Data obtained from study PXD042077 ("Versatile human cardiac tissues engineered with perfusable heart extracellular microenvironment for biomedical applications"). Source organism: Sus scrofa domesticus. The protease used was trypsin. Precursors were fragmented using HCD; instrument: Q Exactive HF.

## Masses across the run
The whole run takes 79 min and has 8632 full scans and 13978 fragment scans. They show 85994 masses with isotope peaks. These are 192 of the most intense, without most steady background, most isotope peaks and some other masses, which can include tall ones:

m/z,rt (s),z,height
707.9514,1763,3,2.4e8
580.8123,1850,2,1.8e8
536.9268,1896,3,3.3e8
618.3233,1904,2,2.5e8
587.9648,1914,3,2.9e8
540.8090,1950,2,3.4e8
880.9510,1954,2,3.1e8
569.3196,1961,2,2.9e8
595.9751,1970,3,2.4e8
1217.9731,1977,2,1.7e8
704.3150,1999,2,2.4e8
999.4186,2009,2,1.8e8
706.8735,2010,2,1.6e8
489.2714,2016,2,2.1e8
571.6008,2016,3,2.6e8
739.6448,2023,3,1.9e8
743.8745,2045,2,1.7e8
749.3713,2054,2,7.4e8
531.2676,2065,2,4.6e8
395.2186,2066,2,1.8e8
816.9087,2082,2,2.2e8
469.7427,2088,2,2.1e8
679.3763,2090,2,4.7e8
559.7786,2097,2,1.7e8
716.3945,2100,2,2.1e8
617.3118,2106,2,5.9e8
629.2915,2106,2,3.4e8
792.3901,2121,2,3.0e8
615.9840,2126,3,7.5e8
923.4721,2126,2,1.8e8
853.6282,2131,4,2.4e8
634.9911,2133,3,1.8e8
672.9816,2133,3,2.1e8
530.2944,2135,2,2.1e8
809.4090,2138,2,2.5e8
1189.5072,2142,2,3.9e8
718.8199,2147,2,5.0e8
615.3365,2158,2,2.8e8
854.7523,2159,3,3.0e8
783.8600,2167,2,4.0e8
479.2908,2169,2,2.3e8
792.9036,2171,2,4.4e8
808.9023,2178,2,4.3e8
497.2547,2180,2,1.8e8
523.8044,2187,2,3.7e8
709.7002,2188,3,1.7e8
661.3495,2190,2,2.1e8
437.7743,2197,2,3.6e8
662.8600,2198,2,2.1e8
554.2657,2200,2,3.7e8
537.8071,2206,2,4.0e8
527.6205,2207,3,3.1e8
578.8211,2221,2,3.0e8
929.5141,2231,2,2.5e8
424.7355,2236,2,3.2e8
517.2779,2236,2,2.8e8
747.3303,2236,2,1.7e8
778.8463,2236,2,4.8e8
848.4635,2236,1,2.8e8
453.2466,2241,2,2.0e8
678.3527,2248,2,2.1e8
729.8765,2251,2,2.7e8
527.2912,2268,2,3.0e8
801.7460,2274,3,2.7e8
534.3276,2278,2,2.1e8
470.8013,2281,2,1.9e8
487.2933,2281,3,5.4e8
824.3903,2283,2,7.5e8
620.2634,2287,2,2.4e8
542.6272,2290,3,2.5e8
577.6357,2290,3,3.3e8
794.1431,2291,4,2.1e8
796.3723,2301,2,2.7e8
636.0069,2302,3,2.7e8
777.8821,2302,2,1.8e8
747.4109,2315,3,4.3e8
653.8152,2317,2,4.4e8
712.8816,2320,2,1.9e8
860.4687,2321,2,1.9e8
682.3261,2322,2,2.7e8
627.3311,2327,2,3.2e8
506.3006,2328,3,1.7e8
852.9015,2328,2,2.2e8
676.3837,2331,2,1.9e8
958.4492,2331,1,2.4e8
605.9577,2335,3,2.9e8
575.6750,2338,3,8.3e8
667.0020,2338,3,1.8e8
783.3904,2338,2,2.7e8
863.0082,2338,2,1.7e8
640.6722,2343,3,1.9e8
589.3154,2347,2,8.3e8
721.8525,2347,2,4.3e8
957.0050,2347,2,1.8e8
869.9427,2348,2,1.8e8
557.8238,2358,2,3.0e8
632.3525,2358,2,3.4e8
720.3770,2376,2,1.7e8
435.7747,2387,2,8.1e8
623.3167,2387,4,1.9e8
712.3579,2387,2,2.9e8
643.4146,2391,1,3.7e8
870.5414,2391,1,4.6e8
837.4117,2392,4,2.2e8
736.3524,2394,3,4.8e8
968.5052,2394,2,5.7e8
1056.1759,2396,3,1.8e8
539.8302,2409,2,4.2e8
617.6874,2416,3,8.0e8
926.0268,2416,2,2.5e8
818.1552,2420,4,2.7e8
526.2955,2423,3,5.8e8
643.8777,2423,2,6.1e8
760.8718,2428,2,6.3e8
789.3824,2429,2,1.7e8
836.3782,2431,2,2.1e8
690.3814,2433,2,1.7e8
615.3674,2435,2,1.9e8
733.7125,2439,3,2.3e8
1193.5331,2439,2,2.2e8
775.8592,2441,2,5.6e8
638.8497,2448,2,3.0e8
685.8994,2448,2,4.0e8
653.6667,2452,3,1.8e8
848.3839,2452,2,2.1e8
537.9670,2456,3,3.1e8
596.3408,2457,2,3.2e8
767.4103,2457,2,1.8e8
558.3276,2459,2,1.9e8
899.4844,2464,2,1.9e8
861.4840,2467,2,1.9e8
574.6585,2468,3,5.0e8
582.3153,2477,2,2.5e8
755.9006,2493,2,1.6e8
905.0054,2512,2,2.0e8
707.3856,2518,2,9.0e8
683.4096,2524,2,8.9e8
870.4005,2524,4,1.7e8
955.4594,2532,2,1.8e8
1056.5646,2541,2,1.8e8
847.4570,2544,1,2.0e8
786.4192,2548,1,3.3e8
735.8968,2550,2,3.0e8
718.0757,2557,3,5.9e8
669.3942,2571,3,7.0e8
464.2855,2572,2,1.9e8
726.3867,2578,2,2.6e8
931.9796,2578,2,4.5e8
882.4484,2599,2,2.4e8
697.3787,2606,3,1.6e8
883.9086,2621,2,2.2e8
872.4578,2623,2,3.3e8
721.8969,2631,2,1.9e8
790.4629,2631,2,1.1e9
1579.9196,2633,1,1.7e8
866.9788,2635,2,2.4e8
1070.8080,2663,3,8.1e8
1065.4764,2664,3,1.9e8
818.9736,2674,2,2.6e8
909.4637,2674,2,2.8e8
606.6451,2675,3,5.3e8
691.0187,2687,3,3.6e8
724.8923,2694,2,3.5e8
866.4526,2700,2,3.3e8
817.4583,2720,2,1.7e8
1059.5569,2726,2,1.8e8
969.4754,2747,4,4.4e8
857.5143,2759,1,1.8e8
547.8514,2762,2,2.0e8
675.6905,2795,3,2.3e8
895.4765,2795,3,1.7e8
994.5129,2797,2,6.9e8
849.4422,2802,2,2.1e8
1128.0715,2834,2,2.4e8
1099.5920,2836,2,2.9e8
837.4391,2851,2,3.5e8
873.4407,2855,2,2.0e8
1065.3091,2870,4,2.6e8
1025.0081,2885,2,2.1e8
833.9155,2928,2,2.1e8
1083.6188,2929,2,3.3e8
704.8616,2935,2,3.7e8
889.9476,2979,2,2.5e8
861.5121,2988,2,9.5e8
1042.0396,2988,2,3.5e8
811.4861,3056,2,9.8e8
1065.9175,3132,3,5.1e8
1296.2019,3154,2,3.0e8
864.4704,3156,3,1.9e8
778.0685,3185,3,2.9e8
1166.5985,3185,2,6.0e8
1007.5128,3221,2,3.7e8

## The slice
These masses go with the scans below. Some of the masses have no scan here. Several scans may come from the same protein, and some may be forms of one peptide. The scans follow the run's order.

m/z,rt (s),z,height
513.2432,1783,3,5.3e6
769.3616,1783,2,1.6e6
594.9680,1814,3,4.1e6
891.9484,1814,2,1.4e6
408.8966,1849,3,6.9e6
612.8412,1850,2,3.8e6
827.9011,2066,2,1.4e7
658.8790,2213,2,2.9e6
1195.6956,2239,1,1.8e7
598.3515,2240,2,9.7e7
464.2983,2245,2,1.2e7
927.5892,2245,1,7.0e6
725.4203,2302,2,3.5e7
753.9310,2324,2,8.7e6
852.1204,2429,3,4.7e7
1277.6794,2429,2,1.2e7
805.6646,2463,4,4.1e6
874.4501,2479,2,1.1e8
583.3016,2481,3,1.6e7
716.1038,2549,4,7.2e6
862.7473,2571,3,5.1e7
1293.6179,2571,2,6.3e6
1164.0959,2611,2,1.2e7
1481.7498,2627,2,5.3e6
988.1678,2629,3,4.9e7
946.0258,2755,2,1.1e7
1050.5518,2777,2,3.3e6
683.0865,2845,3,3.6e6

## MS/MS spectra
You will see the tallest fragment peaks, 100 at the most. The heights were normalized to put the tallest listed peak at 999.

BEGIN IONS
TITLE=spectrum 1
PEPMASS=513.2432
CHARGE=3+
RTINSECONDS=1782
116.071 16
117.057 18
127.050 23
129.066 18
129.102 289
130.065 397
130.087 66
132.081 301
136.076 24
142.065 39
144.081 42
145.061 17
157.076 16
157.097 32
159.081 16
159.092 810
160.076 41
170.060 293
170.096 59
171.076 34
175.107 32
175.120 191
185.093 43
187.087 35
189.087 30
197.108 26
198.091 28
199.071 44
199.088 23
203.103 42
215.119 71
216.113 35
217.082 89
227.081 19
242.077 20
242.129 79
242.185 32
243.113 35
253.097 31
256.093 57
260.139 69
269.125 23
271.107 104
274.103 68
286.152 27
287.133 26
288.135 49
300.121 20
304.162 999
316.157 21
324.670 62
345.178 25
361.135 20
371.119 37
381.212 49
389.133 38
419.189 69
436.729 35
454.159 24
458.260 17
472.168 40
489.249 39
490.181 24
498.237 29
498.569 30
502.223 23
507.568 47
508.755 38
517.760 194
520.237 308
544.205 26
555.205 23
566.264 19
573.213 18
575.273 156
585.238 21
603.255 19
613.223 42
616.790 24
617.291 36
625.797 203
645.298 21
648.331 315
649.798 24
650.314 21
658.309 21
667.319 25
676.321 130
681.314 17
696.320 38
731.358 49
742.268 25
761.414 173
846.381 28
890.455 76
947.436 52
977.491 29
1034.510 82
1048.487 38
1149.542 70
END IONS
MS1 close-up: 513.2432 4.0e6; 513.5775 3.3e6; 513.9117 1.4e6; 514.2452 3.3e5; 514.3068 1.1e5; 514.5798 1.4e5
Fragment matches: 175.120 y1 +R, 304.162 y2 +E, 419.189 y3 +D, 520.237 y4 +T, 648.331 y5 +K, 324.670 y5++, 761.414 y6 +I, 381.212 y6++, 890.455 y7 +E, 977.491 y8 +S, 489.249 y8++, 1034.510 y9 +G, 517.760 y9++, 1149.542 y10 +D, 575.273 y10++, 625.797 y11++ +T, 676.321 y12++ +T, 288.135 b2 +WT, 286.152 y2-H2O, 287.133 y2-NH3, 502.223 y4-H2O, 316.157 y5-NH3++, 436.729 y7-H2O++, 508.755 y9-H2O++, 566.264 y10-H2O++, 616.790 y11-H2O++, 667.319 y12-H2O++, 260.139 a2, 507.568 p-NH3+++, 127.050 int(GS-H2O), 145.061 int(GS), 175.107 int(TT-CO), 185.093 int(TT-H2O), 189.087 int(TD-CO), 199.071 int(TD-H2O), 203.103 int(TT), 217.082 int(TD), 242.185 int(IK), 256.093 int(TDG-H2O), 274.103 int(TDG), 345.178 int(KTD), 361.135 int(TDGS), 389.133 int(DGSE), 458.260 int(SEIK), 159.092 imm. W, 617.291 y11-H2O++ isotope
Proposed sequence: WTTDGSEIKTDER
Est. probability: 99%
Source protein: Titin (A0A8D0P1X1)

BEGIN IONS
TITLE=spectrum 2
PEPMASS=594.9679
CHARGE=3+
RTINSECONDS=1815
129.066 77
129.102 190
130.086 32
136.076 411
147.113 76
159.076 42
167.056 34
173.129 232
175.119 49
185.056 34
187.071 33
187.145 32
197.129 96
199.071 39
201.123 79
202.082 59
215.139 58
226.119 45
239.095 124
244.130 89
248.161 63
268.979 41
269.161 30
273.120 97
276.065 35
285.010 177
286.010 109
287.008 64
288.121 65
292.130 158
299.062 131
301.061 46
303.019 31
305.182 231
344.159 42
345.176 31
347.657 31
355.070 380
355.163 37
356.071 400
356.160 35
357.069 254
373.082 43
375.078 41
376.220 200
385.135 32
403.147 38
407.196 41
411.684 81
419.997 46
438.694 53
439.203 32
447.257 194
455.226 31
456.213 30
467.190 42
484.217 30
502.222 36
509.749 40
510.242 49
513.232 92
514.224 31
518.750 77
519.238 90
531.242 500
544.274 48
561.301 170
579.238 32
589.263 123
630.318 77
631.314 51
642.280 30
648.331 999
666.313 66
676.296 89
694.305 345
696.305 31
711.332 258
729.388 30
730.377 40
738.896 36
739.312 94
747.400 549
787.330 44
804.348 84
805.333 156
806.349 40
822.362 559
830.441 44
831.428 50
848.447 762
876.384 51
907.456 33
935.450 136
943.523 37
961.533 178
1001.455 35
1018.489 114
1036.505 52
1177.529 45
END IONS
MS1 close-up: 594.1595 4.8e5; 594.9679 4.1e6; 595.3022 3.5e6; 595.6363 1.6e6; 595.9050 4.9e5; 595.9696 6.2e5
Fragment matches: 147.113 y1 +K, 248.161 y2 +T, 305.182 y3 +G, 376.220 y4 +A, 447.257 y5 +A, 561.301 y6 +N, 648.331 y7 +S, 747.400 y8 +V, 848.447 y9 +T, 961.533 y10 +I, 244.130 b2 +KD, 345.176 b3 +T, 531.242 b5 +GE, 694.305 b6 +Y, 347.657 b6++, 822.362 b7 +Q, 411.684 b7++, 935.450 b8 +I, 1036.505 b9 +T, 518.750 b9++, 129.102 y1-H2O, 130.086 y1-NH3, 544.274 y6-NH3, 630.318 y7-H2O, 729.388 y8-H2O, 730.377 y8-NH3, 830.441 y9-H2O, 831.428 y9-NH3, 943.523 y10-H2O, 226.119 b2-H2O, 513.232 b5-H2O, 676.296 b6-H2O, 804.348 b7-H2O, 805.333 b7-NH3, 1018.489 b9-H2O, 509.749 b9-H2O++, 510.242 b9-NH3++, 666.313 a6, 907.456 a8, 129.066 int(AG), 159.076 int(TG), 173.129 int(TV-CO), 187.071 int(GE), 187.145 int(IT-CO), 197.129 int(IT-H2O), 201.123 int(TV), 202.082 int(SN), 215.139 int(IT), 273.120 int(SNA), 288.121 int(TGE), 292.130 int(YQ), 344.159 int(SNAA), 403.147 int(DTGE), 136.076 imm. Y
Proposed sequence: KDTGEYQITVSNAAGTK
Est. probability: 99%
Source protein: Titin (A0A8D0P1X1)

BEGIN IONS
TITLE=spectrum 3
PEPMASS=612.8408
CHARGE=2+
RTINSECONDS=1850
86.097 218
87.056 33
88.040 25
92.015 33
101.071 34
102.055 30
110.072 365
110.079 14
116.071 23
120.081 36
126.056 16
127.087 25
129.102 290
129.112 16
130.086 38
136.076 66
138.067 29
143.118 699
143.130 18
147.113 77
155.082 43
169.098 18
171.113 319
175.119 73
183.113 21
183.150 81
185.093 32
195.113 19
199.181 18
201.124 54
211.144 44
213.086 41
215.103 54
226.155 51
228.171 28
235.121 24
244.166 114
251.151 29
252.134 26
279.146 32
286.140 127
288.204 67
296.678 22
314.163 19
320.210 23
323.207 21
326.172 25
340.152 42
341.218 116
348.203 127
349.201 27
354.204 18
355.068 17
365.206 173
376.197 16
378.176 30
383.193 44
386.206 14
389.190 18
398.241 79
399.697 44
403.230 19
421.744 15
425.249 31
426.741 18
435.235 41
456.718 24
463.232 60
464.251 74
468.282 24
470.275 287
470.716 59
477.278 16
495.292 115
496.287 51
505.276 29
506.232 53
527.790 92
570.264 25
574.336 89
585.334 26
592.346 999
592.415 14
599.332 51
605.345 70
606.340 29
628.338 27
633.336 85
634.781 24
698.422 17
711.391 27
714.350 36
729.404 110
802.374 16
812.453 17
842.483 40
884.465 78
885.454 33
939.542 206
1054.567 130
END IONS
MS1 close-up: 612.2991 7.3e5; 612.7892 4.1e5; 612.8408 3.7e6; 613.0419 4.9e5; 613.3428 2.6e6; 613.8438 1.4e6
Fragment matches: 147.113 y1 +K, 244.166 y2 +P, 341.218 y3 +P, 398.241 y4 +G, 495.292 y5 +P, 592.346 y6 +P, 296.678 y6++, 729.404 y7 +H, 365.206 y7++, 842.483 y8 +L, 421.744 y8++, 939.542 y9 +P, 470.275 y9++, 1054.567 y10 +D, 527.790 y10++, 171.113 b2 +AV, 286.140 b3 +D, 383.193 b4 +P, 633.336 b6 +LH, 884.465 b9 +PPG, 129.102 y1-H2O, 130.086 y1-NH3, 226.155 y2-H2O, 323.207 y3-H2O, 143.118 a2, 605.345 a6, 127.087 int(PG-CO), 155.082 int(PG), 183.150 int(PL-CO), 185.093 int(DP-CO), 195.113 int(PP), 211.144 int(PL), 213.086 int(DP), 215.103 int(VD), 235.121 int(HP), 251.151 int(LH), 252.134 int(PPG), 326.172 int(DPL), 348.203 int(PLH), 463.232 int(DPLH), 599.332 int(PLHPPG), 86.097 imm. L/I, 88.040 imm. D, 110.072 imm. H
Proposed sequence: AVDPLHPPGPPK
Est. probability: 99%
Source protein: Titin (A0A8D0P1X1)

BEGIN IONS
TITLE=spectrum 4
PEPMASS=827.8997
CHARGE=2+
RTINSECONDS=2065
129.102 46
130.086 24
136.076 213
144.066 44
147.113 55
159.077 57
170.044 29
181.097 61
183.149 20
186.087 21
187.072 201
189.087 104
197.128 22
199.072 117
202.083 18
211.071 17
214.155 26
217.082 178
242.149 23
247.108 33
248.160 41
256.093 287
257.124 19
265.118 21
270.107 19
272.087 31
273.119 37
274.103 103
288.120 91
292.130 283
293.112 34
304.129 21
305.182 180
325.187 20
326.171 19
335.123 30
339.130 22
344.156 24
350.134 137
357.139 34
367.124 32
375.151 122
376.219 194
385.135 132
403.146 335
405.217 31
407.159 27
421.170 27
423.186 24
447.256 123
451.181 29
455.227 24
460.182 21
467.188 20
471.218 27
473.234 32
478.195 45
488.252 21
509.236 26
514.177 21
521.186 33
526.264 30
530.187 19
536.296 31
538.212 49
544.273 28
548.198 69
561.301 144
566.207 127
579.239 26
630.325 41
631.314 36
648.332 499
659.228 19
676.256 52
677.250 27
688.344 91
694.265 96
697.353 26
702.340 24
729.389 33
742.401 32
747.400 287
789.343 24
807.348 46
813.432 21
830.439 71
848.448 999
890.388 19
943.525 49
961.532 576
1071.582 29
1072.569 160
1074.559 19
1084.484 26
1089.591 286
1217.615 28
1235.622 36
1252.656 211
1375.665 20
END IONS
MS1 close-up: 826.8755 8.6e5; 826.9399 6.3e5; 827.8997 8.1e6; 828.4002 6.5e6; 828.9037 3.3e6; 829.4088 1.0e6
Against scan 2, the neutral mass is about 128.10 Da lighter. Recurring here: that scan's y3, y4, y5, y6, y7, y8, y9 and y10. Moved by the same mass: that scan's b3 to 217.082 (b2 here), b5 to 403.146 (b4 here), b6 to 566.207 (b5 here), b7 to 694.265 (b6 here), b8 to 807.348 (b7 here).
Fragment matches: 147.113 y1 +K, 248.160 y2 +T, 305.182 y3 +G, 376.219 y4 +A, 447.256 y5 +A, 561.301 y6 +N, 648.332 y7 +S, 747.400 y8 +V, 848.448 y9 +T, 961.532 y10 +I, 1089.591 y11 +Q, 1252.656 y12 +Y, 217.082 b2 +DT, 274.103 b3 +G, 403.146 b4 +E, 566.207 b5 +Y, 694.265 b6 +Q, 807.348 b7 +I, 129.102 y1-H2O, 130.086 y1-NH3, 544.273 y6-NH3, 630.325 y7-H2O, 729.389 y8-H2O, 830.439 y9-H2O, 943.525 y10-H2O, 1071.582 y11-H2O, 1072.569 y11-NH3, 536.296 y11-H2O++, 1235.622 y12-NH3, 199.072 b2-H2O, 256.093 b3-H2O, 385.135 b4-H2O, 548.198 b5-H2O, 676.256 b6-H2O, 789.343 b7-H2O, 890.388 b8-H2O, 189.087 a2, 375.151 a4, 538.212 a5, 159.077 int(TG), 186.087 int(NA), 187.072 int(GE), 202.083 int(SN), 214.155 int(QI-CO), 242.149 int(QI), 257.124 int(NAA), 265.118 int(EY-CO), 270.107 int(TGE-H2O), 273.119 int(SNA), 288.120 int(TGE), 292.130 int(YQ), 293.112 int(EY), 344.156 int(SNAA), 350.134 int(GEY), 421.170 int(EYQ), 451.181 int(TGEY), 478.195 int(GEYQ), 136.076 imm. Y
Proposed sequence: DTGEYQITVSNAAGTK
Est. probability: 99%
Source protein: Titin (A0A8D0P1X1)

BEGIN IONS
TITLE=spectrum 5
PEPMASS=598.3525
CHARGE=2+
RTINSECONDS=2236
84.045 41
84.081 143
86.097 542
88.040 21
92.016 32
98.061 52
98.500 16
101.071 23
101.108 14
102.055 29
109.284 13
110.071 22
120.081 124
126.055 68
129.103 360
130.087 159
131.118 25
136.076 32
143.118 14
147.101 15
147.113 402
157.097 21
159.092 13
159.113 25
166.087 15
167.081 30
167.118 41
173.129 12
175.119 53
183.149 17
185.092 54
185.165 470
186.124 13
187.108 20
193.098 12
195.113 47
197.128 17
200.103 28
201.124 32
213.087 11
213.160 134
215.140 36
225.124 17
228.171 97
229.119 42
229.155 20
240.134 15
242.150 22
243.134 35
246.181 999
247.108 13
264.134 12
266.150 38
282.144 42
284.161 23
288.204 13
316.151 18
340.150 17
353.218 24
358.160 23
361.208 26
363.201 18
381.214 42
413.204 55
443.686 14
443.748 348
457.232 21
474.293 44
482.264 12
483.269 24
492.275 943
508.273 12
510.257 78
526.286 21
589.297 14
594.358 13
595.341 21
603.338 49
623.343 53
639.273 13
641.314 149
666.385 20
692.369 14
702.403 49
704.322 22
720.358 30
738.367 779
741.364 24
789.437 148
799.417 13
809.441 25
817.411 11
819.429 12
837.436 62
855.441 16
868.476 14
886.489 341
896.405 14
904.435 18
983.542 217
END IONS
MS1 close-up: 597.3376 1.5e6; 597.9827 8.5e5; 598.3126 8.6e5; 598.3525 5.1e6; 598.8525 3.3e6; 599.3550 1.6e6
Fragment matches: 147.113 y1 +K, 246.181 y2 +V, 361.208 y3 +D, 474.293 y4 +L, 603.338 y5 +E, 702.403 y6 +V, 789.437 y7 +S, 886.489 y8 +P, 443.748 y8++, 983.542 y9 +P, 492.275 y9++, 213.160 b2 +LV, 129.103 y1-H2O, 130.087 y1-NH3, 228.171 y2-H2O, 229.155 y2-NH3, 868.476 y8-H2O, 483.269 y9-H2O++, 185.165 a2, 157.097 int(PS-CO), 159.113 int(SV-CO), 167.081 int(PS-H2O), 167.118 int(PP-CO), 185.092 int(PS), 187.108 int(SV), 195.113 int(PP), 197.128 int(VP), 201.124 int(VE-CO), 215.140 int(EL-CO), 225.124 int(EL-H2O), 229.119 int(VE), 243.134 int(EL), 264.134 int(PPS-H2O), 266.150 int(PSV-H2O), 282.144 int(PPS), 284.161 int(PSV), 316.151 int(SVE), 340.150 int(ELD-H2O), 358.160 int(ELD), 381.214 int(VPPS), 413.204 int(PSVE), 457.232 int(VELD), 510.257 int(PPSVE), 526.286 int(PSVEL), 623.343 int(PPSVEL), 641.314 int(PSVELD), 84.045 imm. E-H2O, 84.081 imm. K-NH3, 86.097 imm. L/I, 88.040 imm. D, 101.108 imm. K, 102.055 imm. E
Proposed sequence: LVPPSVELDVK
Est. probability: 99%
Source protein: Titin (A0A8D0P1X1)

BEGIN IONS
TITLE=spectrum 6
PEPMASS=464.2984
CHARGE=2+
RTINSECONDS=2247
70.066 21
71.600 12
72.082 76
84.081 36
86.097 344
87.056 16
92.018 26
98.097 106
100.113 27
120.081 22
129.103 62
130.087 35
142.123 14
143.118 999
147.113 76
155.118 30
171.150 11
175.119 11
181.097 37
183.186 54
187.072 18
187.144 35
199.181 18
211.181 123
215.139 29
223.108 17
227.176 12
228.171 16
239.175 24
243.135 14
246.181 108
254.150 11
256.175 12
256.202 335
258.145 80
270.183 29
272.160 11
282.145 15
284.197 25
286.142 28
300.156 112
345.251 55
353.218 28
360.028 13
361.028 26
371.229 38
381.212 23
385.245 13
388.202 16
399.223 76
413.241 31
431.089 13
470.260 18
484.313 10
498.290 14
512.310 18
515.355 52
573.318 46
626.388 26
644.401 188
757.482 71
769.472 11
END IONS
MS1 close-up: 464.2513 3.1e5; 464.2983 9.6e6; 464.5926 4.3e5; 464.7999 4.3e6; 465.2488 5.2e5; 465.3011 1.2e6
Fragment matches: 147.113 y1 +K, 246.181 y2 +V, 345.251 y3 +V, 515.355 y5 +GL, 644.401 y6 +E, 757.482 y7 +I, 284.197 b2 +(cam)-LI, 413.241 b3 +E, 470.260 b4 +G, 129.103 y1-H2O, 130.087 y1-NH3, 228.171 y2-H2O, 626.388 y6-H2O, 143.118 a1, 256.202 a2, 385.245 a3, 187.072 int(EG), 215.139 int(IE-CO), 243.135 int(IE), 270.183 int(GLV), 282.145 int(IEG-H2O), 300.156 int(IEG), 399.223 int(EGLV), 72.082 imm. V, 84.081 imm. K-NH3, 86.097 imm. L/I
Proposed sequence: (cam)-LIEGLVVK
Est. probability: 90%
Source protein: Titin (A0A8D0P1X1)

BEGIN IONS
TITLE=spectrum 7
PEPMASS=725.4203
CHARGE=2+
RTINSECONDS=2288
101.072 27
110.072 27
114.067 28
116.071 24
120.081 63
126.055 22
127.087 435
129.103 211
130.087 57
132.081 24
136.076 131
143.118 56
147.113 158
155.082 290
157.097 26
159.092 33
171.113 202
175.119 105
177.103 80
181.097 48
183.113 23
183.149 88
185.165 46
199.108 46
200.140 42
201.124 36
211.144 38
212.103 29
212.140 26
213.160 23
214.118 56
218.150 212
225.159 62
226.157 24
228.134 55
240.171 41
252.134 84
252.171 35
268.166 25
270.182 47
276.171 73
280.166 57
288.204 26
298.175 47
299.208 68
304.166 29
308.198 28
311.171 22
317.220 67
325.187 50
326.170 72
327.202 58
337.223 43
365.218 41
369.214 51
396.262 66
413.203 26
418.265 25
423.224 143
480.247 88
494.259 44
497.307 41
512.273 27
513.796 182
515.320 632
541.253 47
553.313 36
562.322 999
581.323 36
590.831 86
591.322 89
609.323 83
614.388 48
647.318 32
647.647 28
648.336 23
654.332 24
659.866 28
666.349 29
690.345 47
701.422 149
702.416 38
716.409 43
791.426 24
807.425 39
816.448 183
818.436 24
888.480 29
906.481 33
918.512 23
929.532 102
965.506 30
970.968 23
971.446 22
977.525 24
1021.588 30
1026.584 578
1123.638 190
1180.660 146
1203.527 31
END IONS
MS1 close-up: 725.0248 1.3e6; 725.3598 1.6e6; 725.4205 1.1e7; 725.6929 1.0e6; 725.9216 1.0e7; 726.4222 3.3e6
Fragment matches: 147.113 y1 +K, 218.150 y2 +A, 317.220 y3 +V, 418.265 y4 +T, 515.320 y5 +P, 614.388 y6 +V, 701.422 y7 +S, 816.448 y8 +D, 929.532 y9 +L, 1026.584 y10 +P, 513.796 y10++, 1123.638 y11 +P, 562.322 y11++, 1180.660 y12 +G, 590.831 y12++, 171.113 b2 +IG, 270.182 b3 +V, 327.202 b4 +G, 129.103 y1-H2O, 130.087 y1-NH3, 200.140 y2-H2O, 201.124 y2-NH3, 299.208 y3-H2O, 497.307 y5-H2O, 553.313 y11-H2O++, 659.866 y14-H2O++, 252.171 b3-H2O, 818.436 b9-H2O, 143.118 a2, 716.409 p-H2O++, 127.087 int(GP-CO), 155.082 int(GP), 157.097 int(GV), 181.097 int(PT-H2O), 183.149 int(PL-CO), 199.108 int(PT), 211.144 int(PL), 214.118 int(GVG), 252.134 int(GPP), 280.166 int(VPT-H2O), 298.175 int(VPT), 308.198 int(PPL), 311.171 int(GVGP), 326.170 int(PLD), 365.218 int(GPPL), 369.214 int(PTVA), 413.203 int(PLDS), 423.224 int(PPLD), 512.273 int(PLDSV), 609.323 int(PPLDSV)
Proposed sequence: IGVGPPLDSVPTVAK
Est. probability: 99%
Source protein: Titin (A0A8D0P1X1)

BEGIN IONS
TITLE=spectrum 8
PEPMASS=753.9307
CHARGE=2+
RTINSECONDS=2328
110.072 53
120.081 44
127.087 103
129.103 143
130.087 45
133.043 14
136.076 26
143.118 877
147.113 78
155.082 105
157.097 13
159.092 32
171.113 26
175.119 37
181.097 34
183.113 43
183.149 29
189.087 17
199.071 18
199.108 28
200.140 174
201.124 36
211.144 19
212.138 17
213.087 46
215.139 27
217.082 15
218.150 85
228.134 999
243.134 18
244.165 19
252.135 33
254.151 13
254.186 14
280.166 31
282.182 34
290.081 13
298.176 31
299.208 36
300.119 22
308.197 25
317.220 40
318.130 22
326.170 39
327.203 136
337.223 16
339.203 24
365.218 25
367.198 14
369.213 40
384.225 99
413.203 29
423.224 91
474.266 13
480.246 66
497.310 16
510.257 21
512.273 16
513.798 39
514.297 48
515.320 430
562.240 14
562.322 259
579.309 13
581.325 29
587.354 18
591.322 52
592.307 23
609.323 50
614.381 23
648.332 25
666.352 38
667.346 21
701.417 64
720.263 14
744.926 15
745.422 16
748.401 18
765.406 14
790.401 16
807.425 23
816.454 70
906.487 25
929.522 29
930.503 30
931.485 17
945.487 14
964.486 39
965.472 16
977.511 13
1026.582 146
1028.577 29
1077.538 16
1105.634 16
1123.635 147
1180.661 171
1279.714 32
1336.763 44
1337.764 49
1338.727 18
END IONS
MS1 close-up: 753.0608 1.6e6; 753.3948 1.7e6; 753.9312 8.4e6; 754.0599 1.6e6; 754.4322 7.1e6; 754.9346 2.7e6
Relative to scan 7, the neutral mass is about 57.02 Da heavier. Shared peaks include scan 7's y7, y8, y9, y10, y10++, y11, y11++ and y12. Moved by the same mass: that scan's b2 to 228.134, b3 to 327.203, b4 to 384.225.
Fragment matches: 147.113 y1 +K, 218.150 y2 +A, 317.220 y3 +V, 515.320 y5 +PT, 614.381 y6 +V, 701.417 y7 +S, 816.454 y8 +D, 929.522 y9 +L, 1026.582 y10 +P, 513.798 y10++, 1123.635 y11 +P, 562.322 y11++, 1180.661 y12 +G, 1279.714 y13 +V, 1336.763 y14 +G, 171.113 b1 +(cam)-I, 228.134 b2 +G, 327.203 b3 +V, 384.225 b4 +G, 129.103 y1-H2O, 130.087 y1-NH3, 201.124 y2-NH3, 497.310 y5-H2O, 1105.634 y11-H2O, 143.118 a1, 200.140 a2, 299.208 a3, 744.926 p-H2O++, 745.422 p-NH3++, 127.087 int(GP-CO), 155.082 int(GP), 157.097 int(GV), 181.097 int(PT-H2O), 183.149 int(PL-CO), 199.108 int(PT), 211.144 int(PL), 252.135 int(GPP), 254.151 int(VGP), 280.166 int(VPT-H2O), 298.176 int(VPT), 308.197 int(PPL), 326.170 int(PLD), 365.218 int(GPPL), 369.213 int(PTVA), 413.203 int(PLDS), 423.224 int(PPLD), 510.257 int(PPLDS), 512.273 int(PLDSV), 609.323 int(PPLDSV), 514.297 y10++ isotope, 1337.764 y14 isotope
Proposed sequence: (cam)-IGVGPPLDSVPTVAK
Est. probability: 85%
Other candidates: anything else - 15%
Source protein: Titin (A0A8D0P1X1)

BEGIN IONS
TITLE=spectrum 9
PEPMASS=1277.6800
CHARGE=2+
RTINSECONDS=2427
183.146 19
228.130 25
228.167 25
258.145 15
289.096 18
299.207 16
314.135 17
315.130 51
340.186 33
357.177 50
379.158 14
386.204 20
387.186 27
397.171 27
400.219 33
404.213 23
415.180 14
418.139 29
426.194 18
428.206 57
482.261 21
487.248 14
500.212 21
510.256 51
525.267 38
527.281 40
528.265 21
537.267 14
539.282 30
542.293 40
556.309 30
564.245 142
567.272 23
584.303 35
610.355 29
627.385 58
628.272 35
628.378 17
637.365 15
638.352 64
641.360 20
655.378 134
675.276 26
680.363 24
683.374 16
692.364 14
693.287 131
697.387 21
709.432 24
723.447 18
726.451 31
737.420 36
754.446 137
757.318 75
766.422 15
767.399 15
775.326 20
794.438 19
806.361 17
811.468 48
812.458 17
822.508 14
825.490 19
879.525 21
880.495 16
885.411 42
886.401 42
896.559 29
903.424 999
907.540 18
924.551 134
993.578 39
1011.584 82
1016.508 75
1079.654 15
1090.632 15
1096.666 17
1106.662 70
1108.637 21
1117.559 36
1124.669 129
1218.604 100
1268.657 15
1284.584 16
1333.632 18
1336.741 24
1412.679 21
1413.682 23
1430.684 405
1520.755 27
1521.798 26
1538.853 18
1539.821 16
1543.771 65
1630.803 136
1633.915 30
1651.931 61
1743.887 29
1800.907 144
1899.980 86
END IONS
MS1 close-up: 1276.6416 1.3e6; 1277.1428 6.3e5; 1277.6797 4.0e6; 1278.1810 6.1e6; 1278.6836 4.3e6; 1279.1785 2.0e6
Fragment matches: 404.213 y3 +QEK, 564.245 y4 +C(cam), 693.287 y5 +E, 903.424 y7 +PI, 1016.508 y8 +I, 1117.559 y9 +T, 1218.604 y10 +T, 1333.632 y11 +D, 1430.684 y12 +P, 1543.771 y13 +L, 1630.803 y14 +S, 1743.887 y15 +L, 1800.907 y16 +G, 1899.980 y17 +V, 299.207 b3 +VKA, 542.293 b5 +EN, 655.378 b6 +I, 754.446 b7 +V, 811.468 b8 +G, 924.551 b9 +L, 1011.584 b10 +S, 1124.669 b11 +L, 1336.741 b13 +PD, 1538.853 b15 +TT, 1651.931 b16 +I, 258.145 y2-H2O, 386.204 y3-H2O, 387.186 y3-NH3, 675.276 y5-H2O, 885.411 y7-H2O, 886.401 y7-NH3, 1412.679 y12-H2O, 525.267 b5-NH3, 637.365 b6-H2O, 638.352 b6-NH3, 737.420 b7-NH3, 794.438 b8-NH3, 993.578 b10-H2O, 1106.662 b11-H2O, 1633.915 b16-H2O, 627.385 a6, 726.451 a7, 896.559 a9, 1096.666 a11, 289.096 int(C(cam)Q), 314.135 int(PDT), 315.130 int(AEN), 340.186 int(PIE), 357.177 int(ENI), 415.180 int(PDTT), 418.139 int(EC(cam)Q), 528.265 int(PDTTI), 628.272 int(PIEC(cam)Q), 757.318 int(PIEC(cam)QE), 1413.682 y12-H2O isotope
Proposed sequence: VKAENIVGLSLPDTTIPIEC(cam)QEK
Est. probability: 99%
Source protein: Titin (A0A8D0P1X1)

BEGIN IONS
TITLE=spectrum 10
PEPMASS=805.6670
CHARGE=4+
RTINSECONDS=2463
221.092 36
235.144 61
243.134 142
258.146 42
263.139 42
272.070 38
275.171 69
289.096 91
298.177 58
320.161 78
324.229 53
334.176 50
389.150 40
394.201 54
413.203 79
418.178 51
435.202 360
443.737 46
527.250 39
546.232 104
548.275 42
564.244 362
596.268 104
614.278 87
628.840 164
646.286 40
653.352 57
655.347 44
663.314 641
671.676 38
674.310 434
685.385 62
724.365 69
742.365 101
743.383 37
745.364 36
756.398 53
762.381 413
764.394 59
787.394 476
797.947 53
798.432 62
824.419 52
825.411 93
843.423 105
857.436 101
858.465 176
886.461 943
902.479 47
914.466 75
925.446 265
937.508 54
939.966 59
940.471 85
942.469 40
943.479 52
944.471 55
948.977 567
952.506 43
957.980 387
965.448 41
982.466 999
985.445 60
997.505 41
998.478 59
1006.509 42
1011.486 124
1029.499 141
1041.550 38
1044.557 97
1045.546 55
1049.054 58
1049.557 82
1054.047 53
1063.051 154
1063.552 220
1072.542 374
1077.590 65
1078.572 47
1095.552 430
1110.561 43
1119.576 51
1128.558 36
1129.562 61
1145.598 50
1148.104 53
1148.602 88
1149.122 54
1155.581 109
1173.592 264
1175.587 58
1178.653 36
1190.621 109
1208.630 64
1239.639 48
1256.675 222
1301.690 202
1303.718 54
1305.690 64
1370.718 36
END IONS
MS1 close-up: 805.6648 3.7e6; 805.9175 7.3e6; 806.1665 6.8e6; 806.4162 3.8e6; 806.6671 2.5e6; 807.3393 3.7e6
Fragment matches: 275.171 y2 +QK, 435.202 y3 +C(cam), 564.244 y4 +E, 663.314 y5 +V, 762.381 y6 +V, 925.446 y7 +Y, 982.466 y8 +G, 1095.552 y9 +L, 548.275 y9++, 1208.630 y10 +I, 1305.690 y11 +P, 653.352 y11++, 674.310 b6, 787.394 b7 +L, 394.201 b7++, 886.461 b8 +V, 443.737 b8++, 1072.542 b9 +W, 1173.592 b10 +T, 1301.690 b11 +K, 857.436 b15++, 914.466 b17++ +GG, 957.980 b18++ +S, 1006.509 b19++ +P, 1063.051 b20++ +I, 1148.104 b22++ +LG, 258.146 y2-NH3, 418.178 y3-NH3, 546.232 y4-H2O, 646.286 y5-NH3, 965.448 y8-NH3, 1190.621 y10-H2O, 1155.581 b10-H2O, 948.977 b18-H2O++, 997.505 b19-H2O++, 1054.047 b20-H2O++, 858.465 a8, 1145.598 a10, 221.092 int(GY), 235.144 int(YV-CO), 263.139 int(YV), 289.096 int(C(cam)Q), 298.177 int(PLS), 320.161 int(GYV), 324.229 int(PIL), 334.176 int(LGY), 389.150 int(VEC(cam)), 413.203 int(PLSD), 527.250 int(PLSDGG), 1063.552 b20++ isotope, 1148.602 b22++ isotope
Proposed sequence: TRETADLVWTKPLSDGGSPILGYVVEC(cam)QK
Est. probability: 99%
Source protein: Titin (A0A8D0P1X1)

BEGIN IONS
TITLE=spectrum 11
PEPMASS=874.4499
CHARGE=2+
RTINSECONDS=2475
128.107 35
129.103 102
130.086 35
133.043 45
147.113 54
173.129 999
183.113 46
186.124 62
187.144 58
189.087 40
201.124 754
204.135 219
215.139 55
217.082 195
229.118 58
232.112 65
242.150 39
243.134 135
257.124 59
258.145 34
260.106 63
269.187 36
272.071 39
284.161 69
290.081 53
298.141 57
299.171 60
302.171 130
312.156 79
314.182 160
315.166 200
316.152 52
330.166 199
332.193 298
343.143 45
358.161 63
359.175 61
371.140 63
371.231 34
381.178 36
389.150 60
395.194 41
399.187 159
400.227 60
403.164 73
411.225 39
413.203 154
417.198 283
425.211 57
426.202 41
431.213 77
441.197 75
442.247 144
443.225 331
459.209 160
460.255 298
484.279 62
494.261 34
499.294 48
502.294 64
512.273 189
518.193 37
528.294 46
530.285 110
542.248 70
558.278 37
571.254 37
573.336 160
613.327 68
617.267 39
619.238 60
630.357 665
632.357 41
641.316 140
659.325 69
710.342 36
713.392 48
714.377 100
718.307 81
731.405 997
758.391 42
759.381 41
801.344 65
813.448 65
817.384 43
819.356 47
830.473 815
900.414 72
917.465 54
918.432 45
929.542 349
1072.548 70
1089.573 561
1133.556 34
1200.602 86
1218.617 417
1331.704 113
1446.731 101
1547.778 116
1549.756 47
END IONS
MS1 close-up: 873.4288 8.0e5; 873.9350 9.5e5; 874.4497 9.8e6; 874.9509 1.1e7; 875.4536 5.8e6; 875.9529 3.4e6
Fragment matches: 147.113 y1 +K, 204.135 y2 +G, 332.193 y3 +Q, 460.255 y4 +Q, 573.336 y5 +L, 630.357 y6 +G, 731.405 y7 +T, 830.473 y8 +V, 929.542 y9 +V, 1089.573 y10 +C(cam), 1218.617 y11 +E, 1331.704 y12 +L, 1446.731 y13 +D, 1547.778 y14 +T, 201.124 b2 +TV, 302.171 b3 +T, 417.198 b4 +D, 530.285 b5 +L, 659.325 b6 +E, 819.356 b7 +C(cam), 918.432 b8 +V, 129.103 y1-H2O, 130.086 y1-NH3, 186.124 y2-H2O, 314.182 y3-H2O, 315.166 y3-NH3, 443.225 y4-NH3, 613.327 y6-NH3, 713.392 y7-H2O, 714.377 y7-NH3, 813.448 y8-NH3, 1072.548 y10-NH3, 1200.602 y11-H2O, 183.113 b2-H2O, 284.161 b3-H2O, 399.187 b4-H2O, 512.273 b5-H2O, 641.316 b6-H2O, 801.344 b7-H2O, 900.414 b8-H2O, 173.129 a2, 189.087 int(TD-CO), 215.139 int(LE-CO), 217.082 int(TD), 229.118 int(DL), 232.112 int(C(cam)V-CO), 242.150 int(LQ), 243.134 int(LE), 257.124 int(QQ), 258.145 int(VTG), 260.106 int(C(cam)V), 272.071 int(EC(cam)-H2O), 290.081 int(EC(cam)), 298.141 int(VTD-H2O), 299.171 int(GLQ), 312.156 int(TDL-H2O), 316.152 int(VTD), 330.166 int(TDL), 358.161 int(DLE), 359.175 int(C(cam)VV), 371.140 int(EC(cam)V-H2O), 371.231 int(VTGL), 389.150 int(EC(cam)V), 403.164 int(LEC(cam)), 459.209 int(TDLE), 518.193 int(DLEC(cam)), 133.043 imm. C(cam)
Proposed sequence: TVTDLEC(cam)VVTGLQQGK
Est. probability: 99%
Source protein: Titin (A0A8D0P1X1)

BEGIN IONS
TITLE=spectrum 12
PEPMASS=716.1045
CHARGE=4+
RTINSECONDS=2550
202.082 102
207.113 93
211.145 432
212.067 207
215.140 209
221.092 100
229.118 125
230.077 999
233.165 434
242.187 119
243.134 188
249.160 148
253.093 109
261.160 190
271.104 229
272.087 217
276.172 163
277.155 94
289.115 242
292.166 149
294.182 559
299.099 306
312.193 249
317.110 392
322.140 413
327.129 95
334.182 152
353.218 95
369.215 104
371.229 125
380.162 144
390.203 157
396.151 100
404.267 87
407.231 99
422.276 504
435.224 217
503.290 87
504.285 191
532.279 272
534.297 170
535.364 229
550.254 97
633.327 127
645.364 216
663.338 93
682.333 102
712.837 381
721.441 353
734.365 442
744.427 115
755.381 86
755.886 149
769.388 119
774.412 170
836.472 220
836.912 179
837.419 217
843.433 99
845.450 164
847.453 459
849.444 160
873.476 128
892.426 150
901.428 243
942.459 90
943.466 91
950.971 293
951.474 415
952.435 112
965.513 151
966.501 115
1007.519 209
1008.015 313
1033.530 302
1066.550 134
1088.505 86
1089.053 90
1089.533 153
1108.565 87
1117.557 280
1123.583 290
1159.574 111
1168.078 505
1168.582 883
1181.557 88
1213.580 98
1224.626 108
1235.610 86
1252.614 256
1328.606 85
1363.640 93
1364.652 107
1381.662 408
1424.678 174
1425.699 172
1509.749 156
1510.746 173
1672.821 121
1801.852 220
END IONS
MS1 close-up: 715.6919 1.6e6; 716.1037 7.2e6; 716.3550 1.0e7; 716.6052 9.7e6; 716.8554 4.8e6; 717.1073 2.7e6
Fragment matches: 294.182 y2 +FK, 422.276 y3 +K, 535.364 y4 +I, 721.441 y5 +W, 836.472 y6 +D, 965.513 y7 +E, 1066.550 y8 +T, 1123.583 y9 +G, 1252.614 y10 +E, 1381.662 y11 +E, 1509.749 y12 +K, 755.381 y12++, 1672.821 y13 +Y, 836.912 y13++, 1801.852 y14 +E, 901.428 y14++, 950.971 y15++ +V, 1007.519 y16++ +L, 1089.053 y17++ +Y, 1117.557 y18++ +G, 1168.078 y19++ +T, 1224.626 y20++ +I, 230.077 b3 +DGG, 317.110 b4 +S, 276.172 y2-H2O, 277.155 y2-NH3, 404.267 y3-H2O, 1235.610 y10-NH3, 1363.640 y11-H2O, 1364.652 y11-NH3, 682.333 y11-H2O++, 892.426 y14-H2O++, 942.459 y15-NH3++, 1108.565 y18-H2O++, 1159.574 y19-NH3++, 212.067 b3-H2O, 299.099 b4-H2O, 396.151 b5-H2O, 943.466 b10-H2O, 202.082 a3, 289.115 a4, 211.145 int(PI), 215.140 int(IT), 221.092 int(GY), 229.118 int(VE), 242.187 int(IK), 292.166 int(YK), 312.193 int(PIT), 322.140 int(TGY), 369.215 int(PITG), 435.224 int(ITGY), 532.279 int(PITGY), 550.254 int(EYKE), 645.364 int(PITGYL), 755.886 y12++ isotope, 837.419 y13++ isotope, 951.474 y15++ isotope, 1008.015 y16++ isotope, 1168.582 y19++ isotope, 1510.746 y12 isotope
Proposed sequence: DGGSPITGYLVEYKEEGTEDWIKFK
Est. probability: 99%
Source protein: Titin (A0A8D0P1X1)

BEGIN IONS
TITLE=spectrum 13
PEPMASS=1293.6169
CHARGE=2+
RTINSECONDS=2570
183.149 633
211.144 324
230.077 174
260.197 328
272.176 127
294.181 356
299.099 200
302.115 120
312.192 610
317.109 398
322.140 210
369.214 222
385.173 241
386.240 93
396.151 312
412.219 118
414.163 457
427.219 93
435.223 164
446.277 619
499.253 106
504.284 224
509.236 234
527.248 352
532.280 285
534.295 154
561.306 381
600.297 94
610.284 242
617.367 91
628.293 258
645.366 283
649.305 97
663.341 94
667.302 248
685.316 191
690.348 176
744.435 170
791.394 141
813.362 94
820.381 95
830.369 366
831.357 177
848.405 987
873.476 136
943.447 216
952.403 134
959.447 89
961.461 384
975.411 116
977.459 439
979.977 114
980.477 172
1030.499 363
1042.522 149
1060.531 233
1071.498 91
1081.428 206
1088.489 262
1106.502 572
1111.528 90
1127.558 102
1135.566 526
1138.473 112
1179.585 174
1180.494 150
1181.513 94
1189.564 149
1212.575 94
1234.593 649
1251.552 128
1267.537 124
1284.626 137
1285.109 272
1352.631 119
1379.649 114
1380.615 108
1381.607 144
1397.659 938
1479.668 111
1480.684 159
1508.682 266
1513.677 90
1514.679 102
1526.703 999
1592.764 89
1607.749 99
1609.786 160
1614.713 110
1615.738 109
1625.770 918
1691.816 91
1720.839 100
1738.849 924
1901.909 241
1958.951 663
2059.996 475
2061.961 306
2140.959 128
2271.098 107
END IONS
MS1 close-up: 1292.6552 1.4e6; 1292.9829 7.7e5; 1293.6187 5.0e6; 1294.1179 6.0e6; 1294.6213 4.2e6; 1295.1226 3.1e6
Relative to scan 12, the neutral mass is about 275.17 Da lighter. The peaks in common include scan 12's b3 and b4. Shifted by that mass: that scan's y4 to 260.197 (y2 here), y5 to 446.277 (y3 here), y6 to 561.306 (y4 here), y7 to 690.348 (y5 here), y8 to 791.394 (y6 here).
Fragment matches: 260.197 y2 +IK, 446.277 y3 +W, 561.306 y4 +D, 690.348 y5 +E, 791.394 y6 +T, 848.405 y7 +G, 977.459 y8 +E, 1106.502 y9 +E, 1234.593 y10 +K, 1397.659 y11 +Y, 1526.703 y12 +E, 1625.770 y13 +V, 1901.909 y15 +YL, 1958.951 y16 +G, 979.977 y16++, 2059.996 y17 +T, 1030.499 y17++, 1135.566 y19++ +PI, 230.077 b3 +DGG, 317.109 b4 +S, 414.163 b5 +P, 527.248 b6 +I, 628.293 b7 +T, 685.316 b8 +G, 961.461 b10 +YL, 1060.531 b11 +V, 1189.564 b12 +E, 1352.631 b13 +Y, 1609.786 b15 +KE, 2140.959 b20, 959.447 y8-H2O, 1088.489 y9-H2O, 1379.649 y11-H2O, 1380.615 y11-NH3, 1508.682 y12-H2O, 1607.749 y13-H2O, 299.099 b4-H2O, 396.151 b5-H2O, 509.236 b6-H2O, 610.284 b7-H2O, 667.302 b8-H2O, 830.369 b9-H2O, 943.447 b10-H2O, 1042.522 b11-H2O, 1592.764 b15-NH3, 499.253 a6, 600.297 a7, 1284.626 p-H2O++, 1285.109 p-NH3++, 183.149 int(PI-CO), 211.144 int(PI), 294.181 int(PIT-H2O), 302.115 int(DW), 312.192 int(PIT), 322.140 int(TGY), 369.214 int(PITG), 435.223 int(ITGY), 532.280 int(PITGY), 645.366 int(PITGYL), 980.477 y16++ isotope, 1381.607 y11-NH3 isotope
Proposed sequence: DGGSPITGYLVEYKEEGTEDWIK
Est. probability: 99%
Source protein: Titin (A0A8D0P1X1)

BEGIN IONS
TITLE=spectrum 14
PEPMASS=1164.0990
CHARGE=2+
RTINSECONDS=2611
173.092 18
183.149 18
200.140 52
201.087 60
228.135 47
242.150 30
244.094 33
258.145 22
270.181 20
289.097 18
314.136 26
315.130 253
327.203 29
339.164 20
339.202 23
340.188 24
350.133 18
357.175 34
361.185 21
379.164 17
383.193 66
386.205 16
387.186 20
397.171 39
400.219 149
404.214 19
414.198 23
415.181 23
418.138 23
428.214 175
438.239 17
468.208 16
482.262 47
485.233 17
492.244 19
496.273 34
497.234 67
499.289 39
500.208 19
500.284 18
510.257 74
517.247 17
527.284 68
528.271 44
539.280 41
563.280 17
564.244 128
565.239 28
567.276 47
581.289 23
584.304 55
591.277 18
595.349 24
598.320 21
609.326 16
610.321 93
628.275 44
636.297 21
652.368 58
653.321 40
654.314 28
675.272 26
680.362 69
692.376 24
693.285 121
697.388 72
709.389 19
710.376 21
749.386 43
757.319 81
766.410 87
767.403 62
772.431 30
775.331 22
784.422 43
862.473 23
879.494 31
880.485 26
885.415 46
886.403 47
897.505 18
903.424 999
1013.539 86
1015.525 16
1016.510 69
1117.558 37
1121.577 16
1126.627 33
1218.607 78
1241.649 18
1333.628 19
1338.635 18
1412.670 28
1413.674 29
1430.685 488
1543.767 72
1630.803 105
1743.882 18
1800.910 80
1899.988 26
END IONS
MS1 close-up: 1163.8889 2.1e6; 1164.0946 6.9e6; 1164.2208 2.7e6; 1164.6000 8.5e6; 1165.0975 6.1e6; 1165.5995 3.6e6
Against scan 9, the neutral mass is about 227.16 Da lighter. Recurring here: that scan's y10, y11, y12, y13, y14, y15, y16 and y17. Shifted by that mass: that scan's b5 to 315.130 (b3 here), b6 to 428.214 (b4 here), b7 to 527.284 (b5 here), b8 to 584.304 (b6 here), b9 to 697.388 (b7 here).
Fragment matches: 404.214 y3 +QEK, 564.244 y4 +C(cam), 693.285 y5 +E, 903.424 y7 +PI, 1016.510 y8 +I, 1117.558 y9 +T, 1218.607 y10 +T, 1333.628 y11 +D, 1430.685 y12 +P, 1543.767 y13 +L, 1630.803 y14 +S, 1743.882 y15 +L, 1800.910 y16 +G, 1899.988 y17 +V, 201.087 b2 +AE, 315.130 b3 +N, 428.214 b4 +I, 527.284 b5 +V, 584.304 b6 +G, 697.388 b7 +L, 784.422 b8 +S, 897.505 b9 +L, 258.145 y2-H2O, 386.205 y3-H2O, 387.186 y3-NH3, 675.272 y5-H2O, 885.415 y7-H2O, 886.403 y7-NH3, 1412.670 y12-H2O, 510.257 b5-NH3, 567.276 b6-NH3, 680.362 b7-NH3, 766.410 b8-H2O, 879.494 b9-H2O, 880.485 b9-NH3, 173.092 a2, 400.219 a4, 499.289 a5, 200.140 int(NI-CO), 228.135 int(NI), 244.094 int(EN), 270.181 int(IVG), 289.097 int(C(cam)Q), 314.136 int(PDT), 327.203 int(NIV), 339.164 int(ENI-H2O), 340.188 int(PIE), 357.175 int(ENI), 415.181 int(PDTT), 418.138 int(EC(cam)Q), 528.271 int(PDTTI), 628.275 int(PIEC(cam)Q), 757.319 int(PIEC(cam)QE), 1413.674 y12-H2O isotope
Proposed sequence: AENIVGLSLPDTTIPIEC(cam)QEK
Est. probability: 99%
Source protein: Titin (A0A8D0P1X1)

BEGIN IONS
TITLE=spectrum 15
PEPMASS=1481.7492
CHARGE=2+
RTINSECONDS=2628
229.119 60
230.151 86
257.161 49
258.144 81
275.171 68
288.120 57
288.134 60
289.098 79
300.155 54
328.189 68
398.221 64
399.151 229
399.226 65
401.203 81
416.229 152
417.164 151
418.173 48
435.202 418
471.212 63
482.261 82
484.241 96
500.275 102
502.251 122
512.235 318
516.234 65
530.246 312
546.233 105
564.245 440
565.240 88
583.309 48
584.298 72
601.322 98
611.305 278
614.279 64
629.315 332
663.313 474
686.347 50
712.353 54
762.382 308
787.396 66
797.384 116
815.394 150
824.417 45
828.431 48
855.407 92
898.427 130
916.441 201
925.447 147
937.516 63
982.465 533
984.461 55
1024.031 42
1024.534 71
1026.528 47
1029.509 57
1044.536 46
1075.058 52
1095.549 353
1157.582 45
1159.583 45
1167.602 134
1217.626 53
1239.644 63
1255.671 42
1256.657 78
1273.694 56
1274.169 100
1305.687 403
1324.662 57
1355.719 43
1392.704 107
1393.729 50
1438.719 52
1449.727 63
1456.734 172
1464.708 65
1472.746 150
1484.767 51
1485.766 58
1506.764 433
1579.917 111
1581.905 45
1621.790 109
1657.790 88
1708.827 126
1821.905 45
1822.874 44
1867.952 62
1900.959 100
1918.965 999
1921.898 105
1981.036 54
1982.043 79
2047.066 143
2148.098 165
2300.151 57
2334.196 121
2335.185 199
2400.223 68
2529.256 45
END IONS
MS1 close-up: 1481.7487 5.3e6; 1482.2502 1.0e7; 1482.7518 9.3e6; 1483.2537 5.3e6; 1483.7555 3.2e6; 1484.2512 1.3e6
Relative to scan 10, the neutral mass is about 257.16 Da lighter. Shared peaks include scan 10's y3, y4, y5, y6, y7, y8, y9 and y11. Shifted by that mass: scan 10's b6 to 417.164 (b4 here), b7 to 530.246 (b5 here), b8 to 629.315 (b6 here), b9 to 815.394 (b7 here), b10 to 916.441 (b8 here).
Fragment matches: 275.171 y2 +QK, 435.202 y3 +C(cam), 564.245 y4 +E, 663.313 y5 +V, 762.382 y6 +V, 925.447 y7 +Y, 982.465 y8 +G, 1095.549 y9 +L, 1305.687 y11 +PI, 1449.727 y13 +GS, 1506.764 y14 +G, 1621.790 y15 +D, 1708.827 y16 +S, 1821.905 y17 +L, 1918.965 y18 +P, 2047.066 y19 +K, 1024.031 y19++, 2148.098 y20 +T, 2334.196 y21 +W, 1167.602 y21++, 417.164 b4, 530.246 b5 +L, 629.315 b6 +V, 815.394 b7 +W, 916.441 b8 +T, 1044.536 b9 +K, 1456.734 b13, 1657.790 b16 +GGS, 1867.952 b18 +PI, 1981.036 b19 +L, 257.161 y2-H2O, 258.144 y2-NH3, 418.173 y3-NH3, 546.233 y4-H2O, 1900.959 y18-H2O, 399.151 b4-H2O, 512.235 b5-H2O, 611.305 b6-H2O, 797.384 b7-H2O, 898.427 b8-H2O, 1026.528 b9-H2O, 1438.719 b13-H2O, 502.251 a5, 601.322 a6, 787.396 a7, 1472.746 p-H2O++, 229.119 int(DL), 230.151 int(TK), 288.120 int(TAD), 288.134 int(WT), 289.098 int(C(cam)Q), 300.155 int(ADL), 328.189 int(DLV), 398.221 int(WTK-H2O), 399.226 int(ADLV), 401.203 int(TADL), 416.229 int(WTK), 1024.534 y19++ isotope, 1982.043 b19 isotope, 2335.185 y21 isotope
Proposed sequence: ETADLVWTKPLSDGGSPILGYVVEC(cam)QK
Est. probability: 99%
Source protein: Titin (A0A8D0P1X1)

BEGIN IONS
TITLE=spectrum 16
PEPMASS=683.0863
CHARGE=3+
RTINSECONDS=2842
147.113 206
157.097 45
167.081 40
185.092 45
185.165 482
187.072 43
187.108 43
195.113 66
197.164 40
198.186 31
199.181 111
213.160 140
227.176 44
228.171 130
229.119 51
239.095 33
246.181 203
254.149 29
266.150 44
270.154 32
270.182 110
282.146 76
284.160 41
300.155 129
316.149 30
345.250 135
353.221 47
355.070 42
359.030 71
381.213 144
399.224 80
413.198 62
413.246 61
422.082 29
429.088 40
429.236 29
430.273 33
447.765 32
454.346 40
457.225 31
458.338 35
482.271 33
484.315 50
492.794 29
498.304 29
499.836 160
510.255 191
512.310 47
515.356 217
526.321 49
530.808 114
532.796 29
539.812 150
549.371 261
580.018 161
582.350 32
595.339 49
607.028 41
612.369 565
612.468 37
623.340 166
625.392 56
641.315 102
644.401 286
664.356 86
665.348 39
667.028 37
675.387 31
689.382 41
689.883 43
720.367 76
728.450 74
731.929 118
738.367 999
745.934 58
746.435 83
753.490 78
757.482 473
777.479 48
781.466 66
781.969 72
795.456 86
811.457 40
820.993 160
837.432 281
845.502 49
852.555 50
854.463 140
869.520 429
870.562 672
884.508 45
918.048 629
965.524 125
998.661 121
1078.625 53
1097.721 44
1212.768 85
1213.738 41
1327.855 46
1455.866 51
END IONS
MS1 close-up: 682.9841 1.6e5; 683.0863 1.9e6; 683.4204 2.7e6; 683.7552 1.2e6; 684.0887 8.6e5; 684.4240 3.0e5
Compared with scan 5, the neutral mass is about 851.55 Da heavier. The peaks in common include scan 5's b2, y1 and y2. Moved by the same mass, divided by the ion's charge: scan 5's y3 to 1212.768 (y11 here), y8++ to 869.520 (y16++ here), y9++ to 918.048 (y17++ here).
Fragment matches: 147.113 y1 +K, 246.181 y2 +V, 345.250 y3 +V, 458.338 y4 +L, 515.356 y5 +G, 644.401 y6 +E, 757.482 y7 +I, 870.562 y8 +L, 998.661 y9 +K, 499.836 y9++, 1097.721 y10 +V, 549.371 y10++, 1212.768 y11 +D, 777.479 y14++ +VEL, 820.993 y15++ +S, 869.520 y16++ +P, 580.018 y16+++, 918.048 y17++ +P, 612.369 y17+++, 213.160 b2 +LV, 795.456 b15++, 228.171 y2-H2O, 852.555 y8-H2O, 185.165 a2, 157.097 int(PS-CO), 167.081 int(PS-H2O), 185.092 int(PS), 187.072 int(EG), 187.108 int(SV), 195.113 int(PP), 199.181 int(LI-CO), 227.176 int(LI), 229.119 int(VE), 266.150 int(PSV-H2O), 270.182 int(GLV), 282.146 int(PPS), 284.160 int(PSV), 300.155 int(IEG), 316.149 int(SVE), 381.213 int(VPPS), 399.224 int(EGLV), 429.236 int(SVEL), 484.315 int(KLIE), 510.255 int(PPSVE), 623.340 int(PPSVEL), 641.315 int(PSVELD)
Proposed sequence: LVPPSVELDVKLIEGLVVK
Est. probability: 99%
Source protein: Titin (A0A8D0P1X1)

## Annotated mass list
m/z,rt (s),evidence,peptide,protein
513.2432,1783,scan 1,WTTDGSEIKTDER,Titin (A0A8D0P1X1)
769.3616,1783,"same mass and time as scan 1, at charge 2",WTTDGSEIKTDER,Titin (A0A8D0P1X1)
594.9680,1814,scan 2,KDTGEYQITVSNAAGTK,Titin (A0A8D0P1X1)
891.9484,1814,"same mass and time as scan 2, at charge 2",KDTGEYQITVSNAAGTK,Titin (A0A8D0P1X1)
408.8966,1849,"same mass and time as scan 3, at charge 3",AVDPLHPPGPPK,Titin (A0A8D0P1X1)
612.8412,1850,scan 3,AVDPLHPPGPPK,Titin (A0A8D0P1X1)
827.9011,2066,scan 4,DTGEYQITVSNAAGTK,Titin (A0A8D0P1X1)
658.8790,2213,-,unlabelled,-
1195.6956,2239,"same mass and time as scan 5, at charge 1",LVPPSVELDVK,Titin (A0A8D0P1X1)
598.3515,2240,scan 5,LVPPSVELDVK,Titin (A0A8D0P1X1)
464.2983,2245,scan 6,(cam)-LIEGLVVK,Titin (A0A8D0P1X1)
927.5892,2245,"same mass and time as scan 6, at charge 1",(cam)-LIEGLVVK,Titin (A0A8D0P1X1)
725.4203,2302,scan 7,IGVGPPLDSVPTVAK,Titin (A0A8D0P1X1)
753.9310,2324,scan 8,(cam)-IGVGPPLDSVPTVAK,Titin (A0A8D0P1X1)
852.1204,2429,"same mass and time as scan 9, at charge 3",VKAENIVGLSLPDTTIPIEC(cam)QEK,Titin (A0A8D0P1X1)
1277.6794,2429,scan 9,VKAENIVGLSLPDTTIPIEC(cam)QEK,Titin (A0A8D0P1X1)
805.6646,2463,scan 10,TRETADLVWTKPLSDGGSPILGYVVEC(cam)QK,Titin (A0A8D0P1X1)
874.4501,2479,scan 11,TVTDLEC(cam)VVTGLQQGK,Titin (A0A8D0P1X1)
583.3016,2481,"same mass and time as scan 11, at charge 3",TVTDLEC(cam)VVTGLQQGK,Titin (A0A8D0P1X1)
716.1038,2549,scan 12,DGGSPITGYLVEYKEEGTEDWIKFK,Titin (A0A8D0P1X1)
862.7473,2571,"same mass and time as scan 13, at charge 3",DGGSPITGYLVEYKEEGTEDWIK,Titin (A0A8D0P1X1)
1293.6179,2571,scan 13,DGGSPITGYLVEYKEEGTEDWIK,Titin (A0A8D0P1X1)
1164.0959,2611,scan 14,AENIVGLSLPDTTIPIEC(cam)QEK,Titin (A0A8D0P1X1)
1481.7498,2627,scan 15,ETADLVWTKPLSDGGSPILGYVVEC(cam)QK,Titin (A0A8D0P1X1)
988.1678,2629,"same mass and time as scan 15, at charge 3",ETADLVWTKPLSDGGSPILGYVVEC(cam)QK,Titin (A0A8D0P1X1)
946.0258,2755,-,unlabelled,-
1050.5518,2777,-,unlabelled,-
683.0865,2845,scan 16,LVPPSVELDVKLIEGLVVK,Titin (A0A8D0P1X1)

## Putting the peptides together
- Scans 1, 2, 3, 4, 5, 6, 7, 8, 9, 10, 11, 12, 13, 14, 15 and 16: 15 peptides of Titin (A0A8D0P1X1). These scans cover residues 11011-11022, 11044-11084, 11090-11131, 11152-11164, 11184-11200, 11292-11306 and 11424-11452 of its 27034 residues.